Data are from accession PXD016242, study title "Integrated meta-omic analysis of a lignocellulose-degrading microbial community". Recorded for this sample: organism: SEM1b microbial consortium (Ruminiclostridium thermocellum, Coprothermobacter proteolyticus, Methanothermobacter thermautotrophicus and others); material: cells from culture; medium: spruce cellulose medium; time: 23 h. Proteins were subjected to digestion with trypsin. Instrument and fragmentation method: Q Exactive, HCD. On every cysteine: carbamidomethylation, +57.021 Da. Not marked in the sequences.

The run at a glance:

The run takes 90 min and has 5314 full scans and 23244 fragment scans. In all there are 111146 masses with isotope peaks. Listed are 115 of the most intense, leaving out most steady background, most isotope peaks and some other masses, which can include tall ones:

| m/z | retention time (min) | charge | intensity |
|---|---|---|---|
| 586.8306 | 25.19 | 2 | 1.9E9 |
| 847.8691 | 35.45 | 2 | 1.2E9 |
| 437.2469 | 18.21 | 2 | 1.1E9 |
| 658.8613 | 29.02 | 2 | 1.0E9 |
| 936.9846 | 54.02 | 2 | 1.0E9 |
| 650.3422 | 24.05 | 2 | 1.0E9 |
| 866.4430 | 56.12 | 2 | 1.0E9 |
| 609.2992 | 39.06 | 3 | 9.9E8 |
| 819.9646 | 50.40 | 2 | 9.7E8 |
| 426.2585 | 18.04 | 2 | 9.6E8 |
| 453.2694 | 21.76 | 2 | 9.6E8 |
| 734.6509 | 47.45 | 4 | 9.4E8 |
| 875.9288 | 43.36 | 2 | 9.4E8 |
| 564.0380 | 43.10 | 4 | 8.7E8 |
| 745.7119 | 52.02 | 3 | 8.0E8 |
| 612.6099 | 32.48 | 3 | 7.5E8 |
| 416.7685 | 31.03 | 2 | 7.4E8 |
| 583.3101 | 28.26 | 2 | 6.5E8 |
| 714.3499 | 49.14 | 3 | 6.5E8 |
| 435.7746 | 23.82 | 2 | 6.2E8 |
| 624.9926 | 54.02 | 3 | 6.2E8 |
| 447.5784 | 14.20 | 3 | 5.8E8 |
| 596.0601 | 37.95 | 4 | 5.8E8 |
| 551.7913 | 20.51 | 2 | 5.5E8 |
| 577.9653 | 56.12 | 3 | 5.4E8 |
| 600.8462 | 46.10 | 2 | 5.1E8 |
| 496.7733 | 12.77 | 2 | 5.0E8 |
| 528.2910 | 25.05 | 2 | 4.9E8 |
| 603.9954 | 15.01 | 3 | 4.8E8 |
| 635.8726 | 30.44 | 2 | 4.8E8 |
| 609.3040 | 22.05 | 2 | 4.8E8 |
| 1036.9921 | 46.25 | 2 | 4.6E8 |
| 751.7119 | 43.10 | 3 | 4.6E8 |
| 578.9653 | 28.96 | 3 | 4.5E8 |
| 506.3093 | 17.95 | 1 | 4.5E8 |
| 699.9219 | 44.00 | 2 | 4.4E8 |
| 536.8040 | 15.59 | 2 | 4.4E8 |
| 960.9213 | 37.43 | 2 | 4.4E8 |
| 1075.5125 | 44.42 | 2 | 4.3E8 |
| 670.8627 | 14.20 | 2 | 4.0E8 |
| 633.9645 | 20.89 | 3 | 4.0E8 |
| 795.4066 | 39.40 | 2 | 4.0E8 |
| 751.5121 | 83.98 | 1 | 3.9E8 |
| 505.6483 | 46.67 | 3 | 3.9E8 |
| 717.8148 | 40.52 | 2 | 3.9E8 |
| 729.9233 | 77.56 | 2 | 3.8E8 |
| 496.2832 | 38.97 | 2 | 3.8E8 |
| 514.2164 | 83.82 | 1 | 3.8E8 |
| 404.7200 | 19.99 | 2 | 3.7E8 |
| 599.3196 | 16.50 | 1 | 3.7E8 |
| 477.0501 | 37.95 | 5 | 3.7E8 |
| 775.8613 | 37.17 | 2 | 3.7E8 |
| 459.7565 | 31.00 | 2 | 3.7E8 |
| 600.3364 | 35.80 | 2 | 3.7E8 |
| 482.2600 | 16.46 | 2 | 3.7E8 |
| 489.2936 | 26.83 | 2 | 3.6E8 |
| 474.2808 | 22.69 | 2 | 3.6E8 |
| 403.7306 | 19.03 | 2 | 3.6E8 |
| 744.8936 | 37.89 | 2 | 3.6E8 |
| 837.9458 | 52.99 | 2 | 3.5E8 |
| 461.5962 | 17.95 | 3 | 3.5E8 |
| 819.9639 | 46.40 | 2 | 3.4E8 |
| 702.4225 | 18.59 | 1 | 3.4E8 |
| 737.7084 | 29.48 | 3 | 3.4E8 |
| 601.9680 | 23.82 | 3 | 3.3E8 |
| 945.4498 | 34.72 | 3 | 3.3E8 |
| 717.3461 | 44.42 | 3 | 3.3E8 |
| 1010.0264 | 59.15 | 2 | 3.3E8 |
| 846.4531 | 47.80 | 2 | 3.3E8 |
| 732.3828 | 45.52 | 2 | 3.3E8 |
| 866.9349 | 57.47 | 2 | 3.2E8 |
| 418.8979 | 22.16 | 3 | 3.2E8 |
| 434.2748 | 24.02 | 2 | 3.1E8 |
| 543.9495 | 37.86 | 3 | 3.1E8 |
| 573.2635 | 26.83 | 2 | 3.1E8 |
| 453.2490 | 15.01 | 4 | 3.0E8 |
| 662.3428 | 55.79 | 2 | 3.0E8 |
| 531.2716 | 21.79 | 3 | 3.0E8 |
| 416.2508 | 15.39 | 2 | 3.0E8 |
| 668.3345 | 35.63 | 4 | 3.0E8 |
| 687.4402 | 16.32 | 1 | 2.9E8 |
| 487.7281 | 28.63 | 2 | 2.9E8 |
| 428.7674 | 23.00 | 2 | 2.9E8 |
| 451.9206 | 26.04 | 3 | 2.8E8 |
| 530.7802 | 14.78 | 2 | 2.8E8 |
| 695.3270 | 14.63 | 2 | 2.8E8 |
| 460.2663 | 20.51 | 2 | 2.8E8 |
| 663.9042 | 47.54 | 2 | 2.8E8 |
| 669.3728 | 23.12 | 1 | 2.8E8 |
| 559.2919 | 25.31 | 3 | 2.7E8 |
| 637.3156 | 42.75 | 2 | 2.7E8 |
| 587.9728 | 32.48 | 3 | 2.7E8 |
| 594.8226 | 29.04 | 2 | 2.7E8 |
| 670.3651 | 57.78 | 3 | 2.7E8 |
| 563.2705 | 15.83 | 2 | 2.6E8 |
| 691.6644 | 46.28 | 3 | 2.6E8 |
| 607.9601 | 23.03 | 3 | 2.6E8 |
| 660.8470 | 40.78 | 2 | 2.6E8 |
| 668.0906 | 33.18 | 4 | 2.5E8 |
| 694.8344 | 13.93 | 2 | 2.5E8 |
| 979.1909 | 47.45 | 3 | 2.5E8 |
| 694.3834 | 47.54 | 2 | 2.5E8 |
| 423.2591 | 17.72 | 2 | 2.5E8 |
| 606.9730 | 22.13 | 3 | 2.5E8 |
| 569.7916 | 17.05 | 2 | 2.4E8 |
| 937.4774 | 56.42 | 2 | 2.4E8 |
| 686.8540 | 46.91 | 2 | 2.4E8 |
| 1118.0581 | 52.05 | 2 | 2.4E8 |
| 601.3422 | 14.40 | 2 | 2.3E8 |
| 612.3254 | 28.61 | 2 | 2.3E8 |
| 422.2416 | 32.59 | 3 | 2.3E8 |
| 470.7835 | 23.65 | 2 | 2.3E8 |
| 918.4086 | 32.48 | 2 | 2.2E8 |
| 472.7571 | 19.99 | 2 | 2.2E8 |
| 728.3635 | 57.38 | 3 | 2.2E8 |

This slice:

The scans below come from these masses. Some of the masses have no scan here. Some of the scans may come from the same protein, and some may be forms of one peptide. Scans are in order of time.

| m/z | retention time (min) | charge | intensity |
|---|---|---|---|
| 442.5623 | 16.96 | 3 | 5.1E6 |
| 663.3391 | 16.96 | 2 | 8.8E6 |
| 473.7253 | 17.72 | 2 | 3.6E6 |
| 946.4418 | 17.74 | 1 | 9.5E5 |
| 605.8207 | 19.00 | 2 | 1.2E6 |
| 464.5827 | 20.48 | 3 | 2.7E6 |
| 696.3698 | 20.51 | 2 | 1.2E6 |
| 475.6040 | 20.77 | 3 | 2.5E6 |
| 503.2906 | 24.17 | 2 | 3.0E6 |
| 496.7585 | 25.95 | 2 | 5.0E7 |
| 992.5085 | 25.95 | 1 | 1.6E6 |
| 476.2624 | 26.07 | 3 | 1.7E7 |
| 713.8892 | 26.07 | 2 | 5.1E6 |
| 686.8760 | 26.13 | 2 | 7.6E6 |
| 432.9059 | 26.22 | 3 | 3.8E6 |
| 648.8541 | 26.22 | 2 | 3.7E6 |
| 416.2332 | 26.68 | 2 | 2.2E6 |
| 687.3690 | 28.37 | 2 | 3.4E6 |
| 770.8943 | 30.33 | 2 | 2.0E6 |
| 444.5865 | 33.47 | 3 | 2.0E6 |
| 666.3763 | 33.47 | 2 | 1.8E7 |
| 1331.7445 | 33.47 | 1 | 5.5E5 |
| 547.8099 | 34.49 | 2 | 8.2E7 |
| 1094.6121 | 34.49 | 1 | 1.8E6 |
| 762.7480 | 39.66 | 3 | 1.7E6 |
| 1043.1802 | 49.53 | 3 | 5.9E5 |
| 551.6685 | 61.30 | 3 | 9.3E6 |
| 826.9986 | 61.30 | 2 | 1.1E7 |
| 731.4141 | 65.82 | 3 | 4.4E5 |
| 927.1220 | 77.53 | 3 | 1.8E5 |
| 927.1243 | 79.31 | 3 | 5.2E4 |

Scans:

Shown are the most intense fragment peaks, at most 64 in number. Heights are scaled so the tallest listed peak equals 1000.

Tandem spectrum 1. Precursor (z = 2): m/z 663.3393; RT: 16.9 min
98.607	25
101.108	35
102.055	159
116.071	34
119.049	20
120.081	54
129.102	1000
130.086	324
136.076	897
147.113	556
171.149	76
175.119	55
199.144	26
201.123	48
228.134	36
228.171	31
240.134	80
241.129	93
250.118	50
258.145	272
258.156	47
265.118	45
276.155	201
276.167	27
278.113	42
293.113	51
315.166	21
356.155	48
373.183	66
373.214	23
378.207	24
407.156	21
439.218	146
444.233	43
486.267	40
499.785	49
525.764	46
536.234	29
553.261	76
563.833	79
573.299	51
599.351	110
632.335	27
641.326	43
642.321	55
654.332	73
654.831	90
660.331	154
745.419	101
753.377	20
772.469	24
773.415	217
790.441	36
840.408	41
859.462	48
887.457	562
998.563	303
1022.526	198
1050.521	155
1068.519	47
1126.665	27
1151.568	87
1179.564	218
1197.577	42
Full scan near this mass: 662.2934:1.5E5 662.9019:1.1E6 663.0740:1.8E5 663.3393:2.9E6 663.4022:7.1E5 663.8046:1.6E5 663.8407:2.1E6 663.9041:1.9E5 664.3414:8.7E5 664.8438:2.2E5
Best hit: TRDISSLNYEK (high)
Assignments:
129.102 → y(1)-H2O
136.076 → Imm-Y
887.457 → b(8)
147.113 → y(1)
130.086 → y(1)-NH3
258.145 → y(2)-H2O
1179.564 → b(10)
773.415 → b(7)
276.155 → y(2)
1022.526 → a(9)
102.055 → Imm-E
1050.521 → b(9)
660.331 → b(6)
439.218 → y(3)
745.419 → a(7)
241.129 → b(2)-NH3
654.831 → p-NH3++
1151.568 → a(10)
553.261 → y(4)
654.332 → p-H2O++
373.183 → b(3)
642.321 → b(6)-H2O
293.113 → internal YE
573.299 → b(5)
250.118 → internal NY-CO
356.155 → b(3)-NH3
201.123 → internal IS
859.462 → a(8)
258.156 → b(2)
1068.519 → y(9)
525.764 → b(9)++
265.118 → internal YE-CO
444.233 → b(8)++
278.113 → internal NY
840.408 → y(7)
486.267 → b(4)
228.134 → internal LN
101.108 → Imm-K
536.234 → y(4)-NH3
632.335 → a(6)
378.207 → b(7)-H2O++
315.166 → internal SLN
407.156 → internal NYE
753.377 → y(6)

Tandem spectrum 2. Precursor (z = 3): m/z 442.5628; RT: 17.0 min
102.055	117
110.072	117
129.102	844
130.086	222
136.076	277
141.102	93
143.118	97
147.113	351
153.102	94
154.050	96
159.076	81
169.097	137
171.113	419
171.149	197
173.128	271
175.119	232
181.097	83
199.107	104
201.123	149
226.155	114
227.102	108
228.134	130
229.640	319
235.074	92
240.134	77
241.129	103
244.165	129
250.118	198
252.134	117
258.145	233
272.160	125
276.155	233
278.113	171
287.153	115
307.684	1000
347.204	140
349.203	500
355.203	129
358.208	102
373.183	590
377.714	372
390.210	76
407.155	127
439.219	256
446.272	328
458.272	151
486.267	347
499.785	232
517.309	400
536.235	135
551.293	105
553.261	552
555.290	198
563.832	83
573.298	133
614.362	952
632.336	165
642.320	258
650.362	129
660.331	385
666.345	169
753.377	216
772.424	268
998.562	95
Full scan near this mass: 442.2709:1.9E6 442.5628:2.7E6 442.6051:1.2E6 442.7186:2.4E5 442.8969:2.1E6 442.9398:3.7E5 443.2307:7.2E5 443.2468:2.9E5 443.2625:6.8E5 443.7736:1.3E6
Same neutral mass as scan 1, at another charge and at about the same time. Recurring here: scan 1's b(4), b(5), b(6), y(1), y(2), y(3), y(4) and y(6).
Best hit: TRDISSLNYEK (high)
Assignments:
129.102 → y(1)-H2O
373.183 → b(3)
553.261 → y(4)
660.331 → b(6)
147.113 → y(1)
486.267 → b(4)
136.076 → Imm-Y
642.320 → b(6)-H2O
439.219 → y(3)
258.145 → y(2)-H2O
276.155 → y(2)
130.086 → y(1)-NH3
753.377 → y(6)
555.290 → b(5)-H2O
666.345 → y(5)
632.336 → a(6)
458.272 → a(4)
536.235 → y(4)-NH3
573.298 → b(5)
407.155 → internal NYE
102.055 → Imm-E
287.153 → b(5)++
241.129 → b(2)-NH3
Probably co-isolated: IGTPAVTAR (2+, m/z 443.26): b(2) 171.113, y(1) 175.119, b(3) 272.160, y(3) 347.204, y(4) 446.272, y(5) 517.309, y(6) 614.362

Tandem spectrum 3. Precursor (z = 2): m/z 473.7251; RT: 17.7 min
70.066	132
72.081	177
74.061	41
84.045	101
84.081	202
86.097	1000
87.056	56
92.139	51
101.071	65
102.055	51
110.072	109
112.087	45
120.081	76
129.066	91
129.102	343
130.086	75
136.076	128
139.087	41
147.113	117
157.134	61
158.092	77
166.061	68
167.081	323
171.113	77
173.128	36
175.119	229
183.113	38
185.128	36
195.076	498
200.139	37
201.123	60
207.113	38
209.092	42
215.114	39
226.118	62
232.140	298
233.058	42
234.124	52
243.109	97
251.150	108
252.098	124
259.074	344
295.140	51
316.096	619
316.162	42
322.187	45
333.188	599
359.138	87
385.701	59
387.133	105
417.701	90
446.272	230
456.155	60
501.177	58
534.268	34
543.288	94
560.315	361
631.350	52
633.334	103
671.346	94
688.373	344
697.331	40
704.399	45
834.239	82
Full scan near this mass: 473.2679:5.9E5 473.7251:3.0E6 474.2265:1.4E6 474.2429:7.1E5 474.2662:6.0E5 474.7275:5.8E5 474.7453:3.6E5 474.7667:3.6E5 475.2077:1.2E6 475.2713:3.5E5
Best hit: (-17.03)-QM(+15.99)GANITGR (high)
Assignments:
86.097 → Imm-L/I
316.096 → b(3)
333.188 → y(3)
195.076 → b(2)-CH4SO
560.315 → y(5)
688.373 → y(7)
259.074 → b(2)
232.140 → y(2)
446.272 → y(4)
175.119 → y(1)
252.098 → b(3)-CH4SO
387.133 → b(4)
84.045 → a(1)
243.109 → internal GAN
543.288 → y(5)-NH3
671.346 → y(7)-NH3
129.066 → internal GA
359.138 → a(4)
158.092 → y(1)-NH3
101.071 → Imm-Q
501.177 → b(5)
87.056 → Imm-N
631.350 → y(6)
112.087 → Imm-R-NH3
316.162 → y(3)-NH3
74.061 → Imm-T
215.114 → y(2)-NH3

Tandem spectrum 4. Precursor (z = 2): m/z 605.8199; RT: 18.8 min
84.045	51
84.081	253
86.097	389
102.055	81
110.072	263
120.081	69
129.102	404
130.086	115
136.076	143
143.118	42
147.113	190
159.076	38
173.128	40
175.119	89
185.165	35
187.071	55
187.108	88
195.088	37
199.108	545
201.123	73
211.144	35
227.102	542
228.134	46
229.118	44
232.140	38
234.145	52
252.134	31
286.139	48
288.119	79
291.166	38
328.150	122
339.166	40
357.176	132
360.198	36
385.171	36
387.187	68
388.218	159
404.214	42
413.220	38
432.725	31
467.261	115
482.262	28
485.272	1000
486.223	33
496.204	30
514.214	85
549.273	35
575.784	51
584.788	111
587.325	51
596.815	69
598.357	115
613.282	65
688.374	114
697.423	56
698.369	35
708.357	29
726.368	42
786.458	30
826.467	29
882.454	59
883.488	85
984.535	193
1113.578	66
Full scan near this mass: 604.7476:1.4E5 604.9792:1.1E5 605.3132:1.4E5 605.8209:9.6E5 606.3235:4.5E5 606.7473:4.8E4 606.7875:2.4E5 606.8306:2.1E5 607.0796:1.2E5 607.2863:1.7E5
Best hit: PETGEVLPPGSK (high)
Assignments:
485.272 → y(5)
199.108 → a(2)
227.102 → b(2)
129.102 → y(1)-H2O
86.097 → Imm-L/I
84.081 → Imm-K-NH3
984.535 → y(10)
147.113 → y(1)
388.218 → y(4)
357.176 → a(4)
328.150 → b(3)
467.261 → y(5)-H2O
130.086 → y(1)-NH3
598.357 → y(6)
883.488 → y(9)
514.214 → b(5)
102.055 → Imm-E
288.119 → internal ETG
201.123 → internal EV-CO
596.815 → p-H2O++
387.187 → internal TGEV
1113.578 → y(11)
613.282 → b(6)
697.423 → y(7)
187.071 → internal GE
234.145 → y(2)
84.045 → Imm-E-H2O
286.139 → internal GEV
229.118 → internal EV
726.368 → b(7)
339.166 → internal PPGS
291.166 → y(3)
159.076 → internal TG
385.171 → b(4)
698.369 → a(7)
211.144 → internal LP
486.223 → a(5)
252.134 → internal PPG
496.204 → b(5)-H2O
708.357 → b(7)-H2O
826.467 → y(8)

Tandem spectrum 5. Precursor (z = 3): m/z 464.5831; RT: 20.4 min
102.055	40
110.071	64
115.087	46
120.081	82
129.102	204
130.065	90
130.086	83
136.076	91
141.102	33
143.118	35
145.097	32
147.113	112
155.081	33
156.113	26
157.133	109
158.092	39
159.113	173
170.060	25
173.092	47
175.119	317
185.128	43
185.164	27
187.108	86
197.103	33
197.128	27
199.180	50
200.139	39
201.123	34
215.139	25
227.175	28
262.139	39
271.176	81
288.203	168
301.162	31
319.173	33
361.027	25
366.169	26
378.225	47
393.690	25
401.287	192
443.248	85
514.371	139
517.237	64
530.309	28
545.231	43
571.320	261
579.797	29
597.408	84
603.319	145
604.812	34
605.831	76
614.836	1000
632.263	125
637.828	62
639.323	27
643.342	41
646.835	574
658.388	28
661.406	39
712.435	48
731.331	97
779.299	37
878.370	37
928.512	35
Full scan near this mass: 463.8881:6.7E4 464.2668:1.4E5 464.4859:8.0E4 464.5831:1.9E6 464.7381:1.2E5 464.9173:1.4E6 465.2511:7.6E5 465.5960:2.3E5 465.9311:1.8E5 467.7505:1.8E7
Best hit: VSGRTDDM(+15.99)LIIR (high)
Assignments:
614.836 → y(11)-CH4SO++
646.835 → y(11)++
175.119 → y(1)
571.320 → y(10)-CH4SO++
401.287 → y(3)
159.113 → a(2)
288.203 → y(2)
603.319 → y(10)++
514.371 → y(4)
731.331 → b(7)
187.108 → b(2)
443.248 → p-CH4SO+++
597.408 → y(5)-CH4SO
271.176 → y(2)-NH3
637.828 → y(11)-H2O++
712.435 → y(6)-CH4SO
158.092 → y(1)-NH3
661.406 → y(5)
878.370 → b(8)
928.512 → y(8)-CH4SO
301.162 → internal SGR
366.169 → b(7)++

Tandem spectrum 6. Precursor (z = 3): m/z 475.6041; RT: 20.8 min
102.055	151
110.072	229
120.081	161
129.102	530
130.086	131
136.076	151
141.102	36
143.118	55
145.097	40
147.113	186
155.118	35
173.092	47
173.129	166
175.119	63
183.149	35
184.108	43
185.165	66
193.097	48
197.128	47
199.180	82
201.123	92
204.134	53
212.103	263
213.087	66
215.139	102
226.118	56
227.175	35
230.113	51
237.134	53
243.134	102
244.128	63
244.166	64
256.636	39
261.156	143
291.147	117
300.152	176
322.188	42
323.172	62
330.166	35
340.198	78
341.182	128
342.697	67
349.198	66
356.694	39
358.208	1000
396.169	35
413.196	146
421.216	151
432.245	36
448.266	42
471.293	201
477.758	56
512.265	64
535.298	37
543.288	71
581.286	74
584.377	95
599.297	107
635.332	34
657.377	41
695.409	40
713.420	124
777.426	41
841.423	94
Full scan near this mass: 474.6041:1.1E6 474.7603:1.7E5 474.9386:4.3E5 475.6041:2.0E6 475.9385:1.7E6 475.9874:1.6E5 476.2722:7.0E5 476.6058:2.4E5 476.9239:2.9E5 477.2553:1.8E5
Best hit: KM(+15.99)HVSIEILPNK (high)
Assignments:
358.208 → y(3)
129.102 → y(1)-H2O
212.103 → internal PN
110.072 → Imm-H
471.293 → y(4)
147.113 → y(1)
300.152 → b(5)++
173.129 → internal SI-CO
421.216 → b(7)++
102.055 → Imm-E
413.196 → b(3)
261.156 → y(2)
130.086 → y(1)-NH3
341.182 → y(3)-NH3
713.420 → y(6)
291.147 → b(5)-H2O++
599.297 → b(5)
243.134 → internal IE
215.139 → internal IE-CO
584.377 → y(5)
841.423 → b(7)
201.123 → internal SI
199.180 → internal IL-CO
340.198 → y(3)-H2O
581.286 → b(5)-H2O
349.198 → b(3)-CH4SO
512.265 → b(4)
244.128 → y(2)-NH3
477.758 → b(8)++
237.134 → internal HV
184.108 → internal PN-CO
448.266 → y(8)-H2O++
777.426 → b(7)-CH4SO
695.409 → y(6)-H2O
256.636 → b(4)++
356.694 → b(6)++
535.298 → b(5)-CH4SO
396.169 → b(3)-NH3
227.175 → internal IL
330.166 → internal SIE

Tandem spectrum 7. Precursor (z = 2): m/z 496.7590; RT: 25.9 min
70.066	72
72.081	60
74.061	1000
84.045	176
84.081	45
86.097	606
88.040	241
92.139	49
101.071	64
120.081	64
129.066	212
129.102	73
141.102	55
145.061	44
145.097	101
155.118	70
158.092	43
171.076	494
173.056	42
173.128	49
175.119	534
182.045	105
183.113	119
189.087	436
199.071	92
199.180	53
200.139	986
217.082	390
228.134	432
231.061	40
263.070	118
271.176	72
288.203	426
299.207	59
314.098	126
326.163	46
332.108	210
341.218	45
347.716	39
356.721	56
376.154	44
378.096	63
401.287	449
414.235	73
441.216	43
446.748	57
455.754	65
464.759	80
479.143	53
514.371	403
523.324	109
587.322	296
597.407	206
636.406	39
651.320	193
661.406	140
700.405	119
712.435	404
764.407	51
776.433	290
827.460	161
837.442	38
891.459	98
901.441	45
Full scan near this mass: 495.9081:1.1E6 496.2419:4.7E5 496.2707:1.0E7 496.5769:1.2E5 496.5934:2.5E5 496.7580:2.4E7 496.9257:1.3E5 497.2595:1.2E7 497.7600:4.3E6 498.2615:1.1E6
Compared with scan 5, this peptide measures about 399.22 Da lighter. Shared peaks include scan 5's y(1), y(2), y(3), y(4) and y(5). Shifted by that mass: that scan's b(7) to 332.108 (b(3) here), b(8) to 479.143 (b(4) here).
Best hit: TDDM(+15.99)LIIR (high)
Assignments:
74.061 → a(1)
86.097 → Imm-L/I
175.119 → y(1)
401.287 → y(3)
189.087 → a(2)
288.203 → y(2)
712.435 → y(6)-CH4SO
514.371 → y(4)
217.082 → b(2)
776.433 → y(6)
88.040 → Imm-D
332.108 → b(3)
597.407 → y(5)-CH4SO
827.460 → y(7)-CH4SO
661.406 → y(5)
314.098 → b(3)-H2O
263.070 → internal DM(+15.99)
891.459 → y(7)
199.071 → b(2)-H2O
464.759 → p-CH4SO++
271.176 → y(2)-NH3
378.096 → internal DDM(+15.99)
479.143 → b(4)
376.154 → internal DM(+15.99)L
158.092 → y(1)-NH3
231.061 → internal DD

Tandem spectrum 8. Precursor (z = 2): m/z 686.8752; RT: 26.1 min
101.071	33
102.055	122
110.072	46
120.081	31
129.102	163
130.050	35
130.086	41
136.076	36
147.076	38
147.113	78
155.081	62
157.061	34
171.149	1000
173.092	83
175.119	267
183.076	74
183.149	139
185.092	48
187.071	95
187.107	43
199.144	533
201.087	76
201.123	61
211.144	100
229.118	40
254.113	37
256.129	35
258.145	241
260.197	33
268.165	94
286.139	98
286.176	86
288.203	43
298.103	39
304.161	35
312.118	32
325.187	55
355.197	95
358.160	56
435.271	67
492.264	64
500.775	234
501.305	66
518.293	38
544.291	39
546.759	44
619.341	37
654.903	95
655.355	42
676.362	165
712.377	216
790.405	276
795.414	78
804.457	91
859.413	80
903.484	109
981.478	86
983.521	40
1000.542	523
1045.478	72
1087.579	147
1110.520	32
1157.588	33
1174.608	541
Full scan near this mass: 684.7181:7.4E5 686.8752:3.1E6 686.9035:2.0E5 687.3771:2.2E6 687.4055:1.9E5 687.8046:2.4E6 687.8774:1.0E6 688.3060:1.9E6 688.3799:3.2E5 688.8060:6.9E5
Best hit: VVSSPLNGTTIER (high)
Assignments:
171.149 → a(2)
1174.608 → y(11)
199.144 → b(2)
1000.542 → y(9)
790.405 → y(7)
175.119 → y(1)
500.775 → y(9)++
676.362 → y(6)
1087.579 → y(10)
183.149 → internal PL-CO
102.055 → Imm-E
903.484 → y(8)
211.144 → internal PL
355.197 → b(4)-H2O
268.165 → b(3)-H2O
286.176 → b(3)
492.264 → y(9)-NH3++
325.187 → internal PLN
185.092 → internal SP
187.107 → internal VS
983.521 → y(9)-NH3
544.291 → y(10)++
518.293 → y(4)
619.341 → y(5)
304.161 → y(2)
1157.588 → y(11)-NH3
Probably co-isolated: EAEGEM(+15.99)GGYFIR (2+, m/z 687.80): b(2) 201.087, y(2) 288.203, y(3) 435.271, y(5) 655.355, y(6) 712.377, y(7) 859.413, y(9) 1045.478

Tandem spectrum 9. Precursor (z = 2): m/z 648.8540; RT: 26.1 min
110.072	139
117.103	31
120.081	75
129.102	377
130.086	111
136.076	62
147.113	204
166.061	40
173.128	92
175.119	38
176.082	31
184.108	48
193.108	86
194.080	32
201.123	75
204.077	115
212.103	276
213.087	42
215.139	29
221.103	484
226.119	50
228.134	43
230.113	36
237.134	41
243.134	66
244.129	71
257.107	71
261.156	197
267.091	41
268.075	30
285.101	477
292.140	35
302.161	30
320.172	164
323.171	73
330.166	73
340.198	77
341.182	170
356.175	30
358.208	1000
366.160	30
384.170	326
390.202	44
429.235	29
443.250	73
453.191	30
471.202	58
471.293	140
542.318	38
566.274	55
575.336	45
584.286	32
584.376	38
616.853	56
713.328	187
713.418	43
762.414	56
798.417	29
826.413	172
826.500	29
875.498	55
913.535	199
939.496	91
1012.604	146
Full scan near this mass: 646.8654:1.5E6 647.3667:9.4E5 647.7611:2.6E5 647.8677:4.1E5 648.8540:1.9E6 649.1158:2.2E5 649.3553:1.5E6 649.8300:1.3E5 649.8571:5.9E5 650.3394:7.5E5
Compared with scan 6, this peptide measures about 128.10 Da lighter. The peaks in common include scan 6's y(1), y(2), y(3), y(4), y(5) and y(6). Shifted by that mass: scan 6's b(3) to 285.101 (b(2) here), b(4) to 384.170 (b(3) here), b(5) to 471.202 (b(4) here), b(7) to 713.328 (b(6) here).
Best hit: M(+15.99)HVSIEILPNK (high)
Assignments:
358.208 → y(3)
221.103 → b(2)-CH4SO
285.101 → b(2)
129.102 → y(1)-H2O
384.170 → b(3)
212.103 → internal PN
147.113 → y(1)
913.535 → y(8)
261.156 → y(2)
713.328 → b(6)
826.413 → b(7)
341.182 → y(3)-NH3
320.172 → b(3)-CH4SO
1012.604 → y(9)
471.293 → y(4)
110.072 → Imm-H
130.086 → y(1)-NH3
173.128 → internal SI-CO
939.496 → b(8)
340.198 → y(3)-H2O
201.123 → internal SI
443.250 → internal SIEI
330.166 → internal SIE
257.107 → a(2)
244.129 → y(2)-NH3
243.134 → internal IE
471.202 → b(4)
762.414 → b(7)-CH4SO
616.853 → p-CH4SO++
566.274 → b(5)-H2O
875.498 → b(8)-CH4SO
184.108 → internal PN-CO
575.336 → y(10)++
713.418 → y(6)
267.091 → b(2)-H2O
237.134 → internal HV
584.376 → y(5)
584.286 → b(5)
453.191 → b(4)-H2O
356.175 → a(3)
366.160 → b(3)-H2O
215.139 → internal IE-CO
429.235 → internal VSIE
798.417 → a(7)
826.500 → y(7)

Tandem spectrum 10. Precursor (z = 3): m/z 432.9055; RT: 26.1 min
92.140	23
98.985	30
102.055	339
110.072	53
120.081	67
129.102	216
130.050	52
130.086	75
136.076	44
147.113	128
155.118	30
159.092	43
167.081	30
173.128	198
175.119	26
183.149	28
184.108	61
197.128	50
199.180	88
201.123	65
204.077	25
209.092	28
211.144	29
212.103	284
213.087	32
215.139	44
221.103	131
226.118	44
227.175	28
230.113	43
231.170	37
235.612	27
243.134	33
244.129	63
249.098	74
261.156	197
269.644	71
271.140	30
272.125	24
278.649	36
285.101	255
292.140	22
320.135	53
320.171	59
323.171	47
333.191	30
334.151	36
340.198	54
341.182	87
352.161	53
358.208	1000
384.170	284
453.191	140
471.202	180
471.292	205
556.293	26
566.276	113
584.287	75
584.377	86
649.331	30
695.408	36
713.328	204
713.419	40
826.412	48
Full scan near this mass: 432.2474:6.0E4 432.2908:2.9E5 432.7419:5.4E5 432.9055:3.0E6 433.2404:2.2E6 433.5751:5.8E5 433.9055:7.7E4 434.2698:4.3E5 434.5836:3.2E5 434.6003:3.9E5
Same neutral mass as scan 9, in a different charge state and at about the same time. Shared peaks include that scan's b(6), b(7), y(1), y(2), y(3), y(4), y(5) and y(6).
Best hit: M(+15.99)HVSIEILPNK (high)
Assignments:
358.208 → y(3)
102.055 → Imm-E
212.103 → internal PN
384.170 → b(3)
285.101 → b(2)
129.102 → y(1)-H2O
471.292 → y(4)
713.328 → b(6)
173.128 → internal SI-CO
261.156 → y(2)
471.202 → b(4)
453.191 → b(4)-H2O
221.103 → b(2)-CH4SO
147.113 → y(1)
566.276 → b(5)-H2O
199.180 → internal IL-CO
341.182 → y(3)-NH3
584.377 → y(5)
130.086 → y(1)-NH3
584.287 → b(5)
201.123 → internal SI
244.129 → y(2)-NH3
184.108 → internal PN-CO
320.171 → b(3)-CH4SO
340.198 → y(3)-H2O
110.072 → Imm-H
826.412 → b(7)
215.139 → internal IE-CO
713.419 → y(6)
695.408 → y(6)-H2O
243.134 → internal IE
649.331 → b(6)-CH4SO
211.144 → internal LP
183.149 → internal LP-CO
227.175 → internal IL
556.293 → a(5)

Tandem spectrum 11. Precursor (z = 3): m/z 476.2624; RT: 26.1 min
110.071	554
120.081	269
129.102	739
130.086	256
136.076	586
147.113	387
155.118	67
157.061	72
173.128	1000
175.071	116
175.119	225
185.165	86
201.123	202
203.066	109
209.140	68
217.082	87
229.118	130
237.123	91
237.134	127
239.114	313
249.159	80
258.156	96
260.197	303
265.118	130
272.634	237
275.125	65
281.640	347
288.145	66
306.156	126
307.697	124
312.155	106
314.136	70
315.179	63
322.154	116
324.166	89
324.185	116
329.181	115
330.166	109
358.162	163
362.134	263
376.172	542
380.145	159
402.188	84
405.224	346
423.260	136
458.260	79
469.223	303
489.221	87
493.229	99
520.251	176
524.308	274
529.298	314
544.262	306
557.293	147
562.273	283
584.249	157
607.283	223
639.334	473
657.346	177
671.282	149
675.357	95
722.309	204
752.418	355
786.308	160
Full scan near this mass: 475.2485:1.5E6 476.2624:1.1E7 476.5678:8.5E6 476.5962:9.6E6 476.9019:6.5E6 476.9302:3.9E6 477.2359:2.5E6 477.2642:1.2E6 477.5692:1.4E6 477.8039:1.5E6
Best hit: THHVSILDTYIK (high)
Assignments:
173.128 → internal SI-CO
129.102 → y(1)-H2O
136.076 → Imm-Y
110.071 → Imm-H
376.172 → b(3)
639.334 → y(5)
147.113 → y(1)
752.418 → y(6)
281.640 → b(5)++
239.114 → b(2)
544.262 → b(5)-H2O
260.197 → y(2)
562.273 → b(5)
524.308 → y(4)
362.134 → internal DTY-H2O
130.086 → y(1)-NH3
272.634 → b(5)-H2O++
201.123 → internal SI
657.346 → b(6)-H2O
358.162 → b(3)-H2O
380.145 → internal DTY
423.260 → y(3)
229.118 → b(4)-H2O++
265.118 → internal TY
237.134 → internal HV
306.156 → internal HVS-H2O
330.166 → internal LDT
312.155 → internal LDT-H2O
493.229 → internal LDTY
675.357 → b(6)
237.123 → internal TY-CO
324.166 → internal HVS
217.082 → internal DT
209.140 → internal HV-CO
275.125 → internal HH

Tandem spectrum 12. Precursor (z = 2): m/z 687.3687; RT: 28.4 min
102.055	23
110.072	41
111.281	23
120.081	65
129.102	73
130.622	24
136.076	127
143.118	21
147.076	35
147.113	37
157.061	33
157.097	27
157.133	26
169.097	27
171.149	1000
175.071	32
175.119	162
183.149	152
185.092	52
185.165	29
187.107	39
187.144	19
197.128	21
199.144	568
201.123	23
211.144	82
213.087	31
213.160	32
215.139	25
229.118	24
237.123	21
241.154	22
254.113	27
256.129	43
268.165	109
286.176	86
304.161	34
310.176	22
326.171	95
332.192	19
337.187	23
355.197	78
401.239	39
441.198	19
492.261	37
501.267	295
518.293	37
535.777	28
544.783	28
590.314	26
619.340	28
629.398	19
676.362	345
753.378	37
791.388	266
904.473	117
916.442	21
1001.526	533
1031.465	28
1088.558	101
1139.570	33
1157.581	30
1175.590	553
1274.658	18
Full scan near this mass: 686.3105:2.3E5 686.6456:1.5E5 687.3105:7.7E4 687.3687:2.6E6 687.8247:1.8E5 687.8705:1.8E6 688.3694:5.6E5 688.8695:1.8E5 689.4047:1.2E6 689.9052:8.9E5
Against scan 8, this peptide measures about 0.99 Da heavier. Shared peaks include that scan's b(2), b(3), y(1), y(2), y(4), y(5) and y(6). Shifted by that mass, divided by the ion's charge: scan 8's y(7) to 791.388, y(8) to 904.473, y(9) to 1001.526, y(9)++ to 501.267, y(10) to 1088.558.
Best hit: VVSSPLN(+0.98)GTTIER (high)
Assignments:
171.149 → a(2)
199.144 → b(2)
1175.590 → y(11)
1001.526 → y(9)
676.362 → y(6)
501.267 → y(9)++
791.388 → y(7)
175.119 → y(1)
183.149 → internal PL-CO
904.473 → y(8)
268.165 → b(3)-H2O
1088.558 → y(10)
326.171 → internal PLN(+0.98)
286.176 → b(3)
211.144 → internal PL
355.197 → b(4)-H2O
185.092 → internal SP
187.107 → internal VS
518.293 → y(4)
492.261 → y(9)-H2O++
147.076 → internal SS-CO
304.161 → y(2)
157.061 → internal SS-H2O
175.071 → internal SS
1157.581 → y(11)-H2O
619.340 → y(5)
544.783 → y(10)++
535.777 → y(10)-H2O++
169.097 → internal VS-H2O
157.097 → internal SP-CO
215.139 → internal TI
229.118 → internal LN(+0.98)
201.123 → internal LN(+0.98)-CO
102.055 → Imm-E
197.128 → internal TI-H2O
187.144 → internal TI-CO
1274.658 → y(12)

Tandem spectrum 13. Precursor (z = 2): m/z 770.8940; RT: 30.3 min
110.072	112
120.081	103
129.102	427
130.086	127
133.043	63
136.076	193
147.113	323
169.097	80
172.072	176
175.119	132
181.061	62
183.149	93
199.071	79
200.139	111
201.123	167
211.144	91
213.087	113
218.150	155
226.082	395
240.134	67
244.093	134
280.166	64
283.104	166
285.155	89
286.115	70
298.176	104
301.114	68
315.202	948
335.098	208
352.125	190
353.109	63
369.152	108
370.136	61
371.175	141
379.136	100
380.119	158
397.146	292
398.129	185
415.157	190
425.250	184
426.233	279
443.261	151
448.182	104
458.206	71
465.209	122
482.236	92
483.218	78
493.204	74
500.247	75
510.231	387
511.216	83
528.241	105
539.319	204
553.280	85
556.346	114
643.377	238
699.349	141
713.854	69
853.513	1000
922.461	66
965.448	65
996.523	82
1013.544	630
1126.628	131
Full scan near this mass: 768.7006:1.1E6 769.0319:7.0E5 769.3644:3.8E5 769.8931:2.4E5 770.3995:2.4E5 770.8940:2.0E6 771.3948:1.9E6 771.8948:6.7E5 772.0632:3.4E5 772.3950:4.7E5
Best hit: ENGNICPLSIQPAK (high)
Assignments:
853.513 → y(8)
315.202 → y(3)
1013.544 → y(9)
129.102 → y(1)-H2O
226.082 → b(2)-H2O
510.231 → b(5)-H2O
147.113 → y(1)
397.146 → b(4)-H2O
426.233 → y(4)-NH3
643.377 → y(6)
539.319 → y(5)-NH3
415.157 → b(4)
398.129 → b(4)-NH3
425.250 → y(4)-H2O
172.072 → internal NG
201.123 → y(2)-NH3
283.104 → b(3)-H2O
218.150 → y(2)
443.261 → y(4)
371.175 → internal ICP
244.093 → b(2)
1126.628 → y(10)
130.086 → y(1)-NH3
556.346 → y(5)
200.139 → y(2)-H2O
528.241 → b(5)
298.176 → y(3)-NH3
183.149 → internal PL-CO
211.144 → internal PL
285.155 → internal GNI
511.216 → b(5)-NH3
996.523 → y(9)-NH3
169.097 → internal PA
500.247 → a(5)
458.206 → internal CPLS
286.115 → internal NGN
301.114 → b(3)
133.043 → Imm-C(cam)

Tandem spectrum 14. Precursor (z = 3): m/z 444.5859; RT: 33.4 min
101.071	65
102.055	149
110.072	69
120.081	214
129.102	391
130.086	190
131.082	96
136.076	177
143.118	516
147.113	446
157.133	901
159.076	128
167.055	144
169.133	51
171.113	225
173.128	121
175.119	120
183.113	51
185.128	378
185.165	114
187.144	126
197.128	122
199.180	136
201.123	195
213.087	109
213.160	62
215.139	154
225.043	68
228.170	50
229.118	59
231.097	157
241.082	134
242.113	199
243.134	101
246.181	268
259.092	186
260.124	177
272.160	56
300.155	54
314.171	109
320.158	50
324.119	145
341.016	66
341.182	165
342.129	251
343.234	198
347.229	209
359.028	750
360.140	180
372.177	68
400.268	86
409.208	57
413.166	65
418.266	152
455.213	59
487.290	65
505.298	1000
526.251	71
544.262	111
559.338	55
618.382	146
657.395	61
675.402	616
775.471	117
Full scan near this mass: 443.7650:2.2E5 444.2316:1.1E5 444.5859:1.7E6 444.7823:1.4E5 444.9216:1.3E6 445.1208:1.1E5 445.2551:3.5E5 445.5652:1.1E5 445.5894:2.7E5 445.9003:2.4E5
Best hit: AIEETLGISATVK (high)
Assignments:
505.298 → y(5)
157.133 → a(2)
675.402 → y(7)
143.118 → internal LG-CO
147.113 → y(1)
129.102 → y(1)-H2O
185.128 → b(2)
246.181 → y(2)
342.129 → internal EET-H2O
171.113 → internal LG
347.229 → y(3)
242.113 → internal SAT-H2O
201.123 → y(4)-NH3++
130.086 → y(1)-NH3
259.092 → internal EE
360.140 → internal EET
260.124 → internal SAT
231.097 → internal ET
215.139 → internal TL
418.266 → y(4)
102.055 → Imm-E
618.382 → y(6)
241.082 → internal EE-H2O
159.076 → internal SA
187.144 → internal TL-CO
197.128 → internal TL-H2O
544.262 → b(5)
314.171 → b(3)
213.087 → internal ET-H2O
243.134 → internal IE
131.082 → internal SA-CO
526.251 → b(5)-H2O
372.177 → internal IEE
487.290 → y(5)-H2O
657.395 → y(7)-H2O
272.160 → internal TLG
228.170 → y(2)-H2O

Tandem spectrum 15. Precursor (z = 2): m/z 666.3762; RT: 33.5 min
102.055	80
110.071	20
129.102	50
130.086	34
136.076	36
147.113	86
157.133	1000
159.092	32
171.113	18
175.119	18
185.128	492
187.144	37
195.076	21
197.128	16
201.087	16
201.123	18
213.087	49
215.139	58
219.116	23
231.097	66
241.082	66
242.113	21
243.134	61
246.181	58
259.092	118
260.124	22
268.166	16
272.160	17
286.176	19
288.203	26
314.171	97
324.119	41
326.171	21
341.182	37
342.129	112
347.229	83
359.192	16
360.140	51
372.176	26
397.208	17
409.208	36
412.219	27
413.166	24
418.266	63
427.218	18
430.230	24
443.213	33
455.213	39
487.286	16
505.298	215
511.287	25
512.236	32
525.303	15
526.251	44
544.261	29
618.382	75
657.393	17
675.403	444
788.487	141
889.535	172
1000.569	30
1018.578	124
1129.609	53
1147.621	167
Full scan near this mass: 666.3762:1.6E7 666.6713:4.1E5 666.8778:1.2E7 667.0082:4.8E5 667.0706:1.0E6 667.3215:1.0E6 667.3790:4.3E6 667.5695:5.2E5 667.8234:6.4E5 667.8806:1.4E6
The same neutral mass as scan 14, at another charge and at about the same time. The peaks in common include that scan's b(5), y(1), y(2), y(3), y(4), y(5), y(6) and y(7).
Best hit: AIEETLGISATVK (high)
Assignments:
157.133 → a(2)
185.128 → b(2)
675.403 → y(7)
505.298 → y(5)
889.535 → y(9)
1147.621 → y(11)
788.487 → y(8)
1018.578 → y(10)
259.092 → internal EE
342.129 → internal EET-H2O
314.171 → b(3)
147.113 → y(1)
347.229 → y(3)
102.055 → Imm-E
618.382 → y(6)
231.097 → internal ET
241.082 → internal EE-H2O
418.266 → y(4)
243.134 → internal IE
246.181 → y(2)
215.139 → internal TL
1129.609 → y(11)-H2O
360.140 → internal EET
129.102 → y(1)-H2O
213.087 → internal ET-H2O
526.251 → b(5)-H2O
187.144 → internal TL-CO
130.086 → y(1)-NH3
443.213 → b(4)
1000.569 → y(10)-H2O
544.261 → b(5)
372.176 → internal IEE
260.124 → internal SAT
242.113 → internal SAT-H2O
286.176 → a(3)
171.113 → internal LG
201.123 → internal IS
657.393 → y(7)-H2O
272.160 → internal TLG
197.128 → internal TL-H2O
359.192 → internal SATV
487.286 → y(5)-H2O

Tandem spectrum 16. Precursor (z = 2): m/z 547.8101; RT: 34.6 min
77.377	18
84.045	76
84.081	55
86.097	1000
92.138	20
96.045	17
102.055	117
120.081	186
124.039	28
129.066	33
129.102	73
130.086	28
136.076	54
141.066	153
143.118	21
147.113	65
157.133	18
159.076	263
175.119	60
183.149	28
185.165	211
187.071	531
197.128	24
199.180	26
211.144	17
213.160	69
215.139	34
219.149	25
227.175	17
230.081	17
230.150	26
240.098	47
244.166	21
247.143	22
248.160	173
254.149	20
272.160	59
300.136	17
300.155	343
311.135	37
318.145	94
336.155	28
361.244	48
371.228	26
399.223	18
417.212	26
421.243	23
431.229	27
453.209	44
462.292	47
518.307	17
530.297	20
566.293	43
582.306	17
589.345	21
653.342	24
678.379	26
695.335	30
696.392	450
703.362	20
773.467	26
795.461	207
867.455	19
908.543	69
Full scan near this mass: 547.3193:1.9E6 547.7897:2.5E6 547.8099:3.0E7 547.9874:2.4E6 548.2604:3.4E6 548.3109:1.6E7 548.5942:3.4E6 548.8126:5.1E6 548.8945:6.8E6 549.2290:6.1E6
Best hit: GELVFSTITK (high)
Assignments:
86.097 → Imm-L/I
187.071 → b(2)
696.392 → y(6)
300.155 → b(3)
159.076 → a(2)
185.165 → internal LV-CO
795.461 → y(7)
120.081 → Imm-F
248.160 → y(2)
102.055 → Imm-E
318.145 → internal FST-H2O
84.045 → Imm-E-H2O
129.102 → y(1)-H2O
213.160 → internal LV
908.543 → y(8)
147.113 → y(1)
272.160 → a(3)
84.081 → Imm-K-NH3
361.244 → y(3)
462.292 → y(4)
215.139 → internal TI
336.155 → internal FST
130.086 → y(1)-NH3
230.150 → y(2)-H2O
678.379 → y(6)-H2O
371.228 → a(4)
219.149 → internal VF-CO
197.128 → internal TI-H2O
247.143 → internal VF
399.223 → b(4)

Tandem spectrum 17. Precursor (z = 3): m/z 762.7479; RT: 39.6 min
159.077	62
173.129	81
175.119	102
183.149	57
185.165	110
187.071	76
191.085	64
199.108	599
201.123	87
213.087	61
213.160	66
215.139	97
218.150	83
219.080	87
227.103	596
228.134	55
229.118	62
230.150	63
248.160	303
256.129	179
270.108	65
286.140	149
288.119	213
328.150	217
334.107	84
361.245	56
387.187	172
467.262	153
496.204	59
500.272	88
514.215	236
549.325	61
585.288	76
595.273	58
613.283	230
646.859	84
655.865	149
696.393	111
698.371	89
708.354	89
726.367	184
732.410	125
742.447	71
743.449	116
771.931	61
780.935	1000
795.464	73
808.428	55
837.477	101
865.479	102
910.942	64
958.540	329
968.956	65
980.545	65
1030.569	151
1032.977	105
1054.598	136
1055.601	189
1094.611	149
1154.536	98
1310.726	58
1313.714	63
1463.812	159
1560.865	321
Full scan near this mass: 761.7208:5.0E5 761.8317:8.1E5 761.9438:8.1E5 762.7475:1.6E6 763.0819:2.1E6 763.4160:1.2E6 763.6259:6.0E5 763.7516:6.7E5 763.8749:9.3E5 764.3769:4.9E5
Compared with scan 4, the neutral mass is about 1075.60 Da heavier. Recurring here: scan 4's b(2), b(3), b(5), b(6) and b(7). Shifted by that mass: scan 4's y(4) to 1463.812 (y(14) here), y(5) to 1560.865 (y(15) here).
Best hit: PETGEVLPPGSKGELVFSTITK (high)
Assignments:
780.935 → y(15)++
199.108 → a(2)
227.103 → b(2)
1560.865 → y(15)
248.160 → y(2)
514.215 → b(5)
613.283 → b(6)
328.150 → b(3)
288.119 → internal ETG
726.367 → b(7)
387.187 → internal TGEV
1463.812 → y(14)
467.262 → internal PPGSK
1030.569 → y(20)++
1094.611 → y(10)
286.140 → internal GEV
732.410 → y(14)++
696.393 → y(6)
185.165 → internal VL-CO
837.477 → y(16)++
215.139 → internal TI
698.371 → a(7)
708.354 → b(7)-H2O
201.123 → internal EV-CO
646.859 → y(12)-NH3++
187.071 → internal GE
585.288 → a(6)
795.464 → y(7)
213.160 → internal VL
270.108 → internal ETG-H2O
230.150 → y(2)-H2O
159.077 → internal TG
229.118 → internal EV
549.325 → y(5)
771.931 → y(15)-H2O++
496.204 → b(5)-H2O
595.273 → b(6)-H2O
361.245 → y(3)

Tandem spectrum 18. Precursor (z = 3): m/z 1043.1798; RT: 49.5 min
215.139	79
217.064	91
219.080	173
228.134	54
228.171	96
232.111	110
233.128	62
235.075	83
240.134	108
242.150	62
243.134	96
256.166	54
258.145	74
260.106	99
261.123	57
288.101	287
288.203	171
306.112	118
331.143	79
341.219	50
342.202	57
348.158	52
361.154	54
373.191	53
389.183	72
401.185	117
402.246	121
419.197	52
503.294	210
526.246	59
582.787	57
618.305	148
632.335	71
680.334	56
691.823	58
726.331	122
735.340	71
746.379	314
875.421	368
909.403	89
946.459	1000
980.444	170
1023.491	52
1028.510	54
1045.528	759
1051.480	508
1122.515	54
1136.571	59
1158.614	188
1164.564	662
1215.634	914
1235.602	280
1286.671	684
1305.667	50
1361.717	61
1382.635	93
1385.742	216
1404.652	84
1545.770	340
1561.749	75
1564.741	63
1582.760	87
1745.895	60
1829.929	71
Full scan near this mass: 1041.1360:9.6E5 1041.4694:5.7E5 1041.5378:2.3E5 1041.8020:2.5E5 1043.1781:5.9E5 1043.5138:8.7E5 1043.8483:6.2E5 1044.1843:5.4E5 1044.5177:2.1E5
Best hit: GTVVEGHNDAAIAM(+15.99)SLCVAGLVAENETNIR (high)
Assignments:
946.459 → y(8)
1215.634 → y(11)
1045.528 → y(9)
1286.671 → y(12)
1164.564 → b(12)
1051.480 → b(11)
875.421 → y(7)
1545.770 → y(14)
746.379 → y(6)
288.101 → internal AM(+15.99)S-H2O
1235.602 → b(13)
1385.742 → y(13)
503.294 → y(4)
1158.614 → y(10)
219.080 → internal AM(+15.99)
288.203 → y(2)
980.444 → b(10)
618.305 → b(13)++
726.331 → b(15)-H2O++
402.246 → y(3)
306.112 → internal AM(+15.99)S
232.111 → internal CV-CO
240.134 → b(3)-H2O
260.106 → internal CV
1382.635 → b(14)
217.064 → internal M(+15.99)S-H2O
909.403 → b(9)
1582.760 → b(16)
235.075 → internal M(+15.99)S
331.143 → internal CVA
258.145 → b(3)
389.183 → b(8)-NH3++
632.335 → y(5)
735.340 → b(15)++
1564.741 → b(16)-H2O
242.150 → internal AGL
1745.895 → y(16)
526.246 → b(11)++
1136.571 → a(12)
691.823 → b(14)++
582.787 → b(12)++
680.334 → b(7)
228.134 → internal NI
256.166 → internal AAI
1028.510 → y(9)-NH3
361.154 → internal SLC
373.191 → internal LCV
1023.491 → a(11)
419.197 → internal IAM(+15.99)S
348.158 → internal M(+15.99)SL
341.219 → internal VAGL

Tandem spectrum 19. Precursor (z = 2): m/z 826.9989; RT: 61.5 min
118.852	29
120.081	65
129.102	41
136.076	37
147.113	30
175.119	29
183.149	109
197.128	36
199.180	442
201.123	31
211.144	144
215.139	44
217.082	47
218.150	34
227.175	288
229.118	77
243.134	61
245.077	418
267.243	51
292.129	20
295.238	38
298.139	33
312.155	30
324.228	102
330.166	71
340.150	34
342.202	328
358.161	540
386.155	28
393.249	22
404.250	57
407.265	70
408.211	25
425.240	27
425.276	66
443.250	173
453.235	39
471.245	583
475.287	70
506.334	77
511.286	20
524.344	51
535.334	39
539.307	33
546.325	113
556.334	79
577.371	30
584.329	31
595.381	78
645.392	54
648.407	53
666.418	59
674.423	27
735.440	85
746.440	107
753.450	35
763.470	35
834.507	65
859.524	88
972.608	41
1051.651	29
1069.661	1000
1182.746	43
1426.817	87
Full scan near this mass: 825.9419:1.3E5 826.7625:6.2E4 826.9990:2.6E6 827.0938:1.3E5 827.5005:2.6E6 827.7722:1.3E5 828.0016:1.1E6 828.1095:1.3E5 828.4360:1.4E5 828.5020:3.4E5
Best hit: LIDEIPIITVAASVAK (high)
Assignments:
1069.661 → y(11)
471.245 → b(4)
358.161 → internal IDE
199.180 → a(2)
245.077 → internal DE
342.202 → b(3)
227.175 → b(2)
443.250 → a(4)
211.144 → internal IP
546.325 → y(6)
183.149 → internal IP-CO
746.440 → y(8)
324.228 → internal IPI
859.524 → y(9)
1426.817 → y(14)
556.334 → a(5)
595.381 → internal PIITVA
229.118 → internal ID
475.287 → y(5)
425.276 → internal PIIT
243.134 → internal EI
404.250 → y(4)
645.392 → y(7)
524.344 → internal PIITV
217.082 → internal DE-CO
215.139 → internal IT
1182.746 → y(12)
129.102 → y(1)-H2O
972.608 → y(10)
535.334 → y(11)++
453.235 → b(4)-H2O
197.128 → internal IT-H2O
218.150 → y(2)
340.150 → internal IDE-H2O
201.123 → y(2)-NH3
584.329 → b(5)
147.113 → y(1)
1051.651 → y(11)-H2O

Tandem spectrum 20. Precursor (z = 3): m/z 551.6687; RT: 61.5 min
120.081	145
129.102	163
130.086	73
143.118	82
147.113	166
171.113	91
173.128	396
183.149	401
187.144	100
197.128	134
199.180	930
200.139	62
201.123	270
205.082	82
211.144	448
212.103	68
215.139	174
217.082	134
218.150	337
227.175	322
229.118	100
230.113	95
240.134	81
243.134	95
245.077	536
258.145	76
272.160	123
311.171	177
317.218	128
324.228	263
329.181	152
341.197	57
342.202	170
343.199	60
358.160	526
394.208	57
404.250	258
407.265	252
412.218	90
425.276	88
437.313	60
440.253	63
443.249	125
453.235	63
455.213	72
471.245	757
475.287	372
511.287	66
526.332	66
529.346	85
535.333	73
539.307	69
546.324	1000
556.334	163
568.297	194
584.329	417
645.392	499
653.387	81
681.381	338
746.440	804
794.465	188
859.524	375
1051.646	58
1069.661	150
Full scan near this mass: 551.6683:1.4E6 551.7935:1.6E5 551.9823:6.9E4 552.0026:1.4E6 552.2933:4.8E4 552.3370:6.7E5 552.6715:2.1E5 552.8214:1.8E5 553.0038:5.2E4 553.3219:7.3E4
Same neutral mass as scan 19, in a different charge state and at about the same time. The peaks in common include scan 19's y(4), y(5), y(6), y(7), y(8), y(9), y(11) and y(11)++.
Best hit: LIDEIPIITVAASVAK (high)
Assignments:
546.324 → y(6)
199.180 → a(2)
746.440 → y(8)
471.245 → b(4)
245.077 → internal DE
358.160 → internal IDE
645.392 → y(7)
211.144 → internal IP
584.329 → b(5)
183.149 → internal IP-CO
859.524 → y(9)
475.287 → y(5)
681.381 → b(6)
218.150 → y(2)
227.175 → b(2)
201.123 → y(2)-NH3
324.228 → internal IPI
404.250 → y(4)
794.465 → b(7)
215.139 → internal IT
342.202 → b(3)
147.113 → y(1)
129.102 → y(1)-H2O
556.334 → a(5)
329.181 → internal VAAS
1069.661 → y(11)
197.128 → internal IT-H2O
217.082 → internal DE-CO
317.218 → y(3)
443.249 → a(4)
272.160 → internal TVA
229.118 → internal ID
187.144 → internal IT-CO
230.113 → internal AAS
243.134 → internal EI
171.113 → internal VA
425.276 → internal PIIT
143.118 → internal VA-CO
240.134 → internal ASV-H2O
653.387 → a(6)
258.145 → internal ASV
535.333 → y(11)++
130.086 → y(1)-NH3
455.213 → internal DEIP
212.103 → internal AAS-H2O
526.332 → y(11)-H2O++
453.235 → b(4)-H2O
200.139 → y(2)-H2O
437.313 → internal IPII
343.199 → internal TVAA
1051.646 → y(11)-H2O

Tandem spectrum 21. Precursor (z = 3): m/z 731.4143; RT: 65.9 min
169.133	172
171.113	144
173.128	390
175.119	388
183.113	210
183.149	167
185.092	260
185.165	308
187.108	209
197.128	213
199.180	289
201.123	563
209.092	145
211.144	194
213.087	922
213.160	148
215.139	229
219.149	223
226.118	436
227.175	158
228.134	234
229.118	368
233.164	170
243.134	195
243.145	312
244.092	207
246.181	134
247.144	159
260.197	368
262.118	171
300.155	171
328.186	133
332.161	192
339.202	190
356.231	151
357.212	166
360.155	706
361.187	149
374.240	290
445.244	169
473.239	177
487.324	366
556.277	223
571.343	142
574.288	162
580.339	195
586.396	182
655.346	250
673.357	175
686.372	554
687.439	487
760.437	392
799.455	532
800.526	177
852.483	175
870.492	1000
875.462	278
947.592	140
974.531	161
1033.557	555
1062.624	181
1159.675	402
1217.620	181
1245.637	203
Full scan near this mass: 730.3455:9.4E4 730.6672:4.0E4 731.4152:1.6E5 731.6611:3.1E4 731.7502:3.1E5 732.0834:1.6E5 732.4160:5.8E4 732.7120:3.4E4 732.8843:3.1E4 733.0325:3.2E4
Best hit: KTQ(+0.98)VLDIAYPDFITVLNKL (fairly high)
Assignments:
870.492 → b(8)
360.155 → internal PDF
1033.557 → b(9)
686.372 → b(6)
799.455 → b(7)
687.439 → y(6)
1159.675 → y(10)
260.197 → y(2)
487.324 → y(4)
374.240 → y(3)
1245.637 → b(11)
580.339 → y(10)++
332.161 → internal AYP
586.396 → y(5)
1062.624 → y(9)
800.526 → y(7)
473.239 → internal PDFI
673.357 → internal PDFITV
852.483 → b(8)-H2O
300.155 → internal DIA
445.244 → internal IAYP
357.212 → y(3)-NH3
574.288 → internal PDFIT
356.231 → y(3)-H2O
571.343 → b(5)
947.592 → y(8)
328.186 → internal VLD

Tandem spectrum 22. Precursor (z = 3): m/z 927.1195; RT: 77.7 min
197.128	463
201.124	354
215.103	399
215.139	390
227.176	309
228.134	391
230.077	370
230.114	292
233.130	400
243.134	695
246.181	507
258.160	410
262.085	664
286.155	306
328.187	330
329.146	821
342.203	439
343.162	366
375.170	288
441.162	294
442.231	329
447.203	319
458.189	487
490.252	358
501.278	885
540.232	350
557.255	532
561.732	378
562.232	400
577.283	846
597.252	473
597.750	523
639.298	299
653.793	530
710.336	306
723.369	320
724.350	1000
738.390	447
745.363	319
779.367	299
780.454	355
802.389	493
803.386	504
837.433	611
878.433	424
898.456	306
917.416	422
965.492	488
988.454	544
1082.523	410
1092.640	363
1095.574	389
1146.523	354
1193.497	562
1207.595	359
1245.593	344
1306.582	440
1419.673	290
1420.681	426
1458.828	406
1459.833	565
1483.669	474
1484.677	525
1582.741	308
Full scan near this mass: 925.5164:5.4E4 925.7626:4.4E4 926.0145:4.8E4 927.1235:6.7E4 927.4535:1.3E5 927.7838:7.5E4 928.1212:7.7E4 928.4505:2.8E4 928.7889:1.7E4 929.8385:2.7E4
Best hit: VDNLDVLEIWVEM(+15.99)NQQLFSDQ(+0.98)VK (high)
Assignments:
724.350 → y(6)
577.283 → y(5)
329.146 → b(3)
837.433 → y(7)
557.255 → b(5)
1484.677 → y(12) M+1
246.181 → y(2)
965.492 → y(8)
458.189 → internal DNLD
1483.669 → y(12)
342.203 → internal VLE
1420.681 → y(12)-CH4SO M+1
562.232 → internal WVEM(+15.99)
215.103 → b(2)
343.162 → internal DNL
1207.595 → y(10)
490.252 → y(4)
540.232 → b(5)-NH3
328.187 → internal LDV
442.231 → b(4)
1582.741 → y(13)
898.456 → b(8)
639.298 → b(6)-NH3
1419.673 → y(12)-CH4SO

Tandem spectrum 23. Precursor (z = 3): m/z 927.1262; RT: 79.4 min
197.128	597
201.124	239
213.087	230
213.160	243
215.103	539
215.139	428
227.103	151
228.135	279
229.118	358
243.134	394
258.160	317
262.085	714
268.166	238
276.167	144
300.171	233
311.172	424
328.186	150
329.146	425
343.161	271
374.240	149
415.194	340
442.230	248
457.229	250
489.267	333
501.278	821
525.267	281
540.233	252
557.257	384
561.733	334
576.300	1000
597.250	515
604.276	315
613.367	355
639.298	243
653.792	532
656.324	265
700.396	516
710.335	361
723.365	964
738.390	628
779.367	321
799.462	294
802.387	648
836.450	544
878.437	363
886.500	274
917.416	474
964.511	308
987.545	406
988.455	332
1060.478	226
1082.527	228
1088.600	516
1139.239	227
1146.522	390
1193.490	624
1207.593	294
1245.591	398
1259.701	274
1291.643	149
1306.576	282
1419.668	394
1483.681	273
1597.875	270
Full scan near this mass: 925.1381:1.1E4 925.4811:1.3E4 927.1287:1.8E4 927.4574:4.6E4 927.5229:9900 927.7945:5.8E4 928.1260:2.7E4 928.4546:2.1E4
Same precursor as scan 22, but 2 min later. A modification may sit on another residue here, which would move the fragments between the two sites. The peaks in common include that scan's b(2), b(3), b(4), b(5), y(10) and y(12).
Best hit: VDNLDVLEIWVEM(+15.99)NQ(+0.98)QLFSDQVK (low); alternatively VDNLDVLEIWVEM(+15.99)N(+0.98)QQLFSDQVK (low)
Positional isomers that this scan does not fully resolve.
Assignments, assuming the first:
576.300 → y(5)
723.365 → y(6)
836.450 → y(7)
215.103 → b(2)
329.146 → b(3)
1419.668 → y(12)-CH4SO
557.257 → b(5)
489.267 → y(4)
964.511 → y(8)
1207.593 → y(10)
1483.681 → y(12)
343.161 → internal DNL
656.324 → b(6)
540.233 → b(5)-NH3
457.229 → internal DVLE
442.230 → b(4)
639.298 → b(6)-NH3
328.186 → internal LDV
374.240 → y(3)

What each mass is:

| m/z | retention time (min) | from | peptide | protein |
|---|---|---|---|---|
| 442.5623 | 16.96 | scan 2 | TRDISSLNYEK | Phenylacetate-coenzyme A ligase (A3DD21) |
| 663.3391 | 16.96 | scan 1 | TRDISSLNYEK | Phenylacetate-coenzyme A ligase (A3DD21) |
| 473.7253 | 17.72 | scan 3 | (-17.03)-QM(+15.99)GANITGR | aroA |
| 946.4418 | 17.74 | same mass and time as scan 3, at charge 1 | (-17.03)-QM(+15.99)GANITGR | aroA |
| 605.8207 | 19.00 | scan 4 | PETGEVLPPGSK | Phenylacetate-coenzyme A ligase (A3DD21) |
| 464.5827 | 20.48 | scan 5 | VSGRTDDM(+15.99)LIIR | Phenylacetate-coenzyme A ligase (A3DD21) |
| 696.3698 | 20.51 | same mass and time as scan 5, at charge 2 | VSGRTDDM(+15.99)LIIR | Phenylacetate-coenzyme A ligase (A3DD21) |
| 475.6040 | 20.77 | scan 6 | KM(+15.99)HVSIEILPNK | aroA |
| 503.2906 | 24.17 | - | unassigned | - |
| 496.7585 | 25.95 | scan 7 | TDDM(+15.99)LIIR | Phenylacetate-coenzyme A ligase (A3DD21) |
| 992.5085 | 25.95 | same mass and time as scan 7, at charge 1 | TDDM(+15.99)LIIR | Phenylacetate-coenzyme A ligase (A3DD21) |
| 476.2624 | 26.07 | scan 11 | THHVSILDTYIK | aroA |
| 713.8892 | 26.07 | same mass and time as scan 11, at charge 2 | THHVSILDTYIK | aroA |
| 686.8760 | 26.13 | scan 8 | VVSSPLNGTTIER | aroA |
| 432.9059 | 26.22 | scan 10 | M(+15.99)HVSIEILPNK | aroA |
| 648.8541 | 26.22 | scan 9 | M(+15.99)HVSIEILPNK | aroA |
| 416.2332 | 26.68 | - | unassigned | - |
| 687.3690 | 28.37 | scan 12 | VVSSPLN(+0.98)GTTIER | aroA |
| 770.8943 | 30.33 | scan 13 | ENGNICPLSIQPAK | aroA |
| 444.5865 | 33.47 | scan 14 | AIEETLGISATVK | Phenylacetate-coenzyme A ligase (A3DD21) |
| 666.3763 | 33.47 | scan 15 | AIEETLGISATVK | Phenylacetate-coenzyme A ligase (A3DD21) |
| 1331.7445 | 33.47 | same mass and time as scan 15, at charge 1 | AIEETLGISATVK | Phenylacetate-coenzyme A ligase (A3DD21) |
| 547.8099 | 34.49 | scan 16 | GELVFSTITK | Phenylacetate-coenzyme A ligase (A3DD21) |
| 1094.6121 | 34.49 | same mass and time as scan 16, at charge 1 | GELVFSTITK | Phenylacetate-coenzyme A ligase (A3DD21) |
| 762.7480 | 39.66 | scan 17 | PETGEVLPPGSKGELVFSTITK | Phenylacetate-coenzyme A ligase (A3DD21) |
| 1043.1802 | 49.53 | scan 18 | GTVVEGHNDAAIAM(+15.99)SLCVAGLVAENETNIR | aroA |
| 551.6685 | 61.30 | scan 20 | LIDEIPIITVAASVAK | aroA |
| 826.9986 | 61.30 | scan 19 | LIDEIPIITVAASVAK | aroA |
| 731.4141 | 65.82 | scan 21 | KTQ(+0.98)VLDIAYPDFITVLNKL | aroA |
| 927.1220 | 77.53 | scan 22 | VDNLDVLEIWVEM(+15.99)NQQLFSDQ(+0.98)VK | Phenylacetate-coenzyme A ligase (A3DD21) |
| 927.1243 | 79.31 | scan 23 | VDNLDVLEIWVEM(+15.99)NQ(+0.98)QLFSDQVK (site uncertain) | Phenylacetate-coenzyme A ligase (A3DD21) |

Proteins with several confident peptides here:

- Scans 1, 2, 4, 5, 7, 14, 15, 16, 17, 22 and 23: 8 peptides of Phenylacetate-coenzyme A ligase (Cthe_0615, A3DD21, Acetivibrio thermocellus). These scans cover residues 269-290, 300-310, 323-334, 364-386 and 398-410 of its 433 residues.
- Scans 3, 6, 8, 9, 10, 11, 12, 13, 18, 19, 20 and 21: 9 peptides of 3-phosphoshikimate 1-carboxyvinyltransferase (aroA, A3DGD9, Acetivibrio thermocellus). These scans cover residues 56-67, 130-152, 157-168, 292-304, 310-325 and 375-423 of its 423 residues.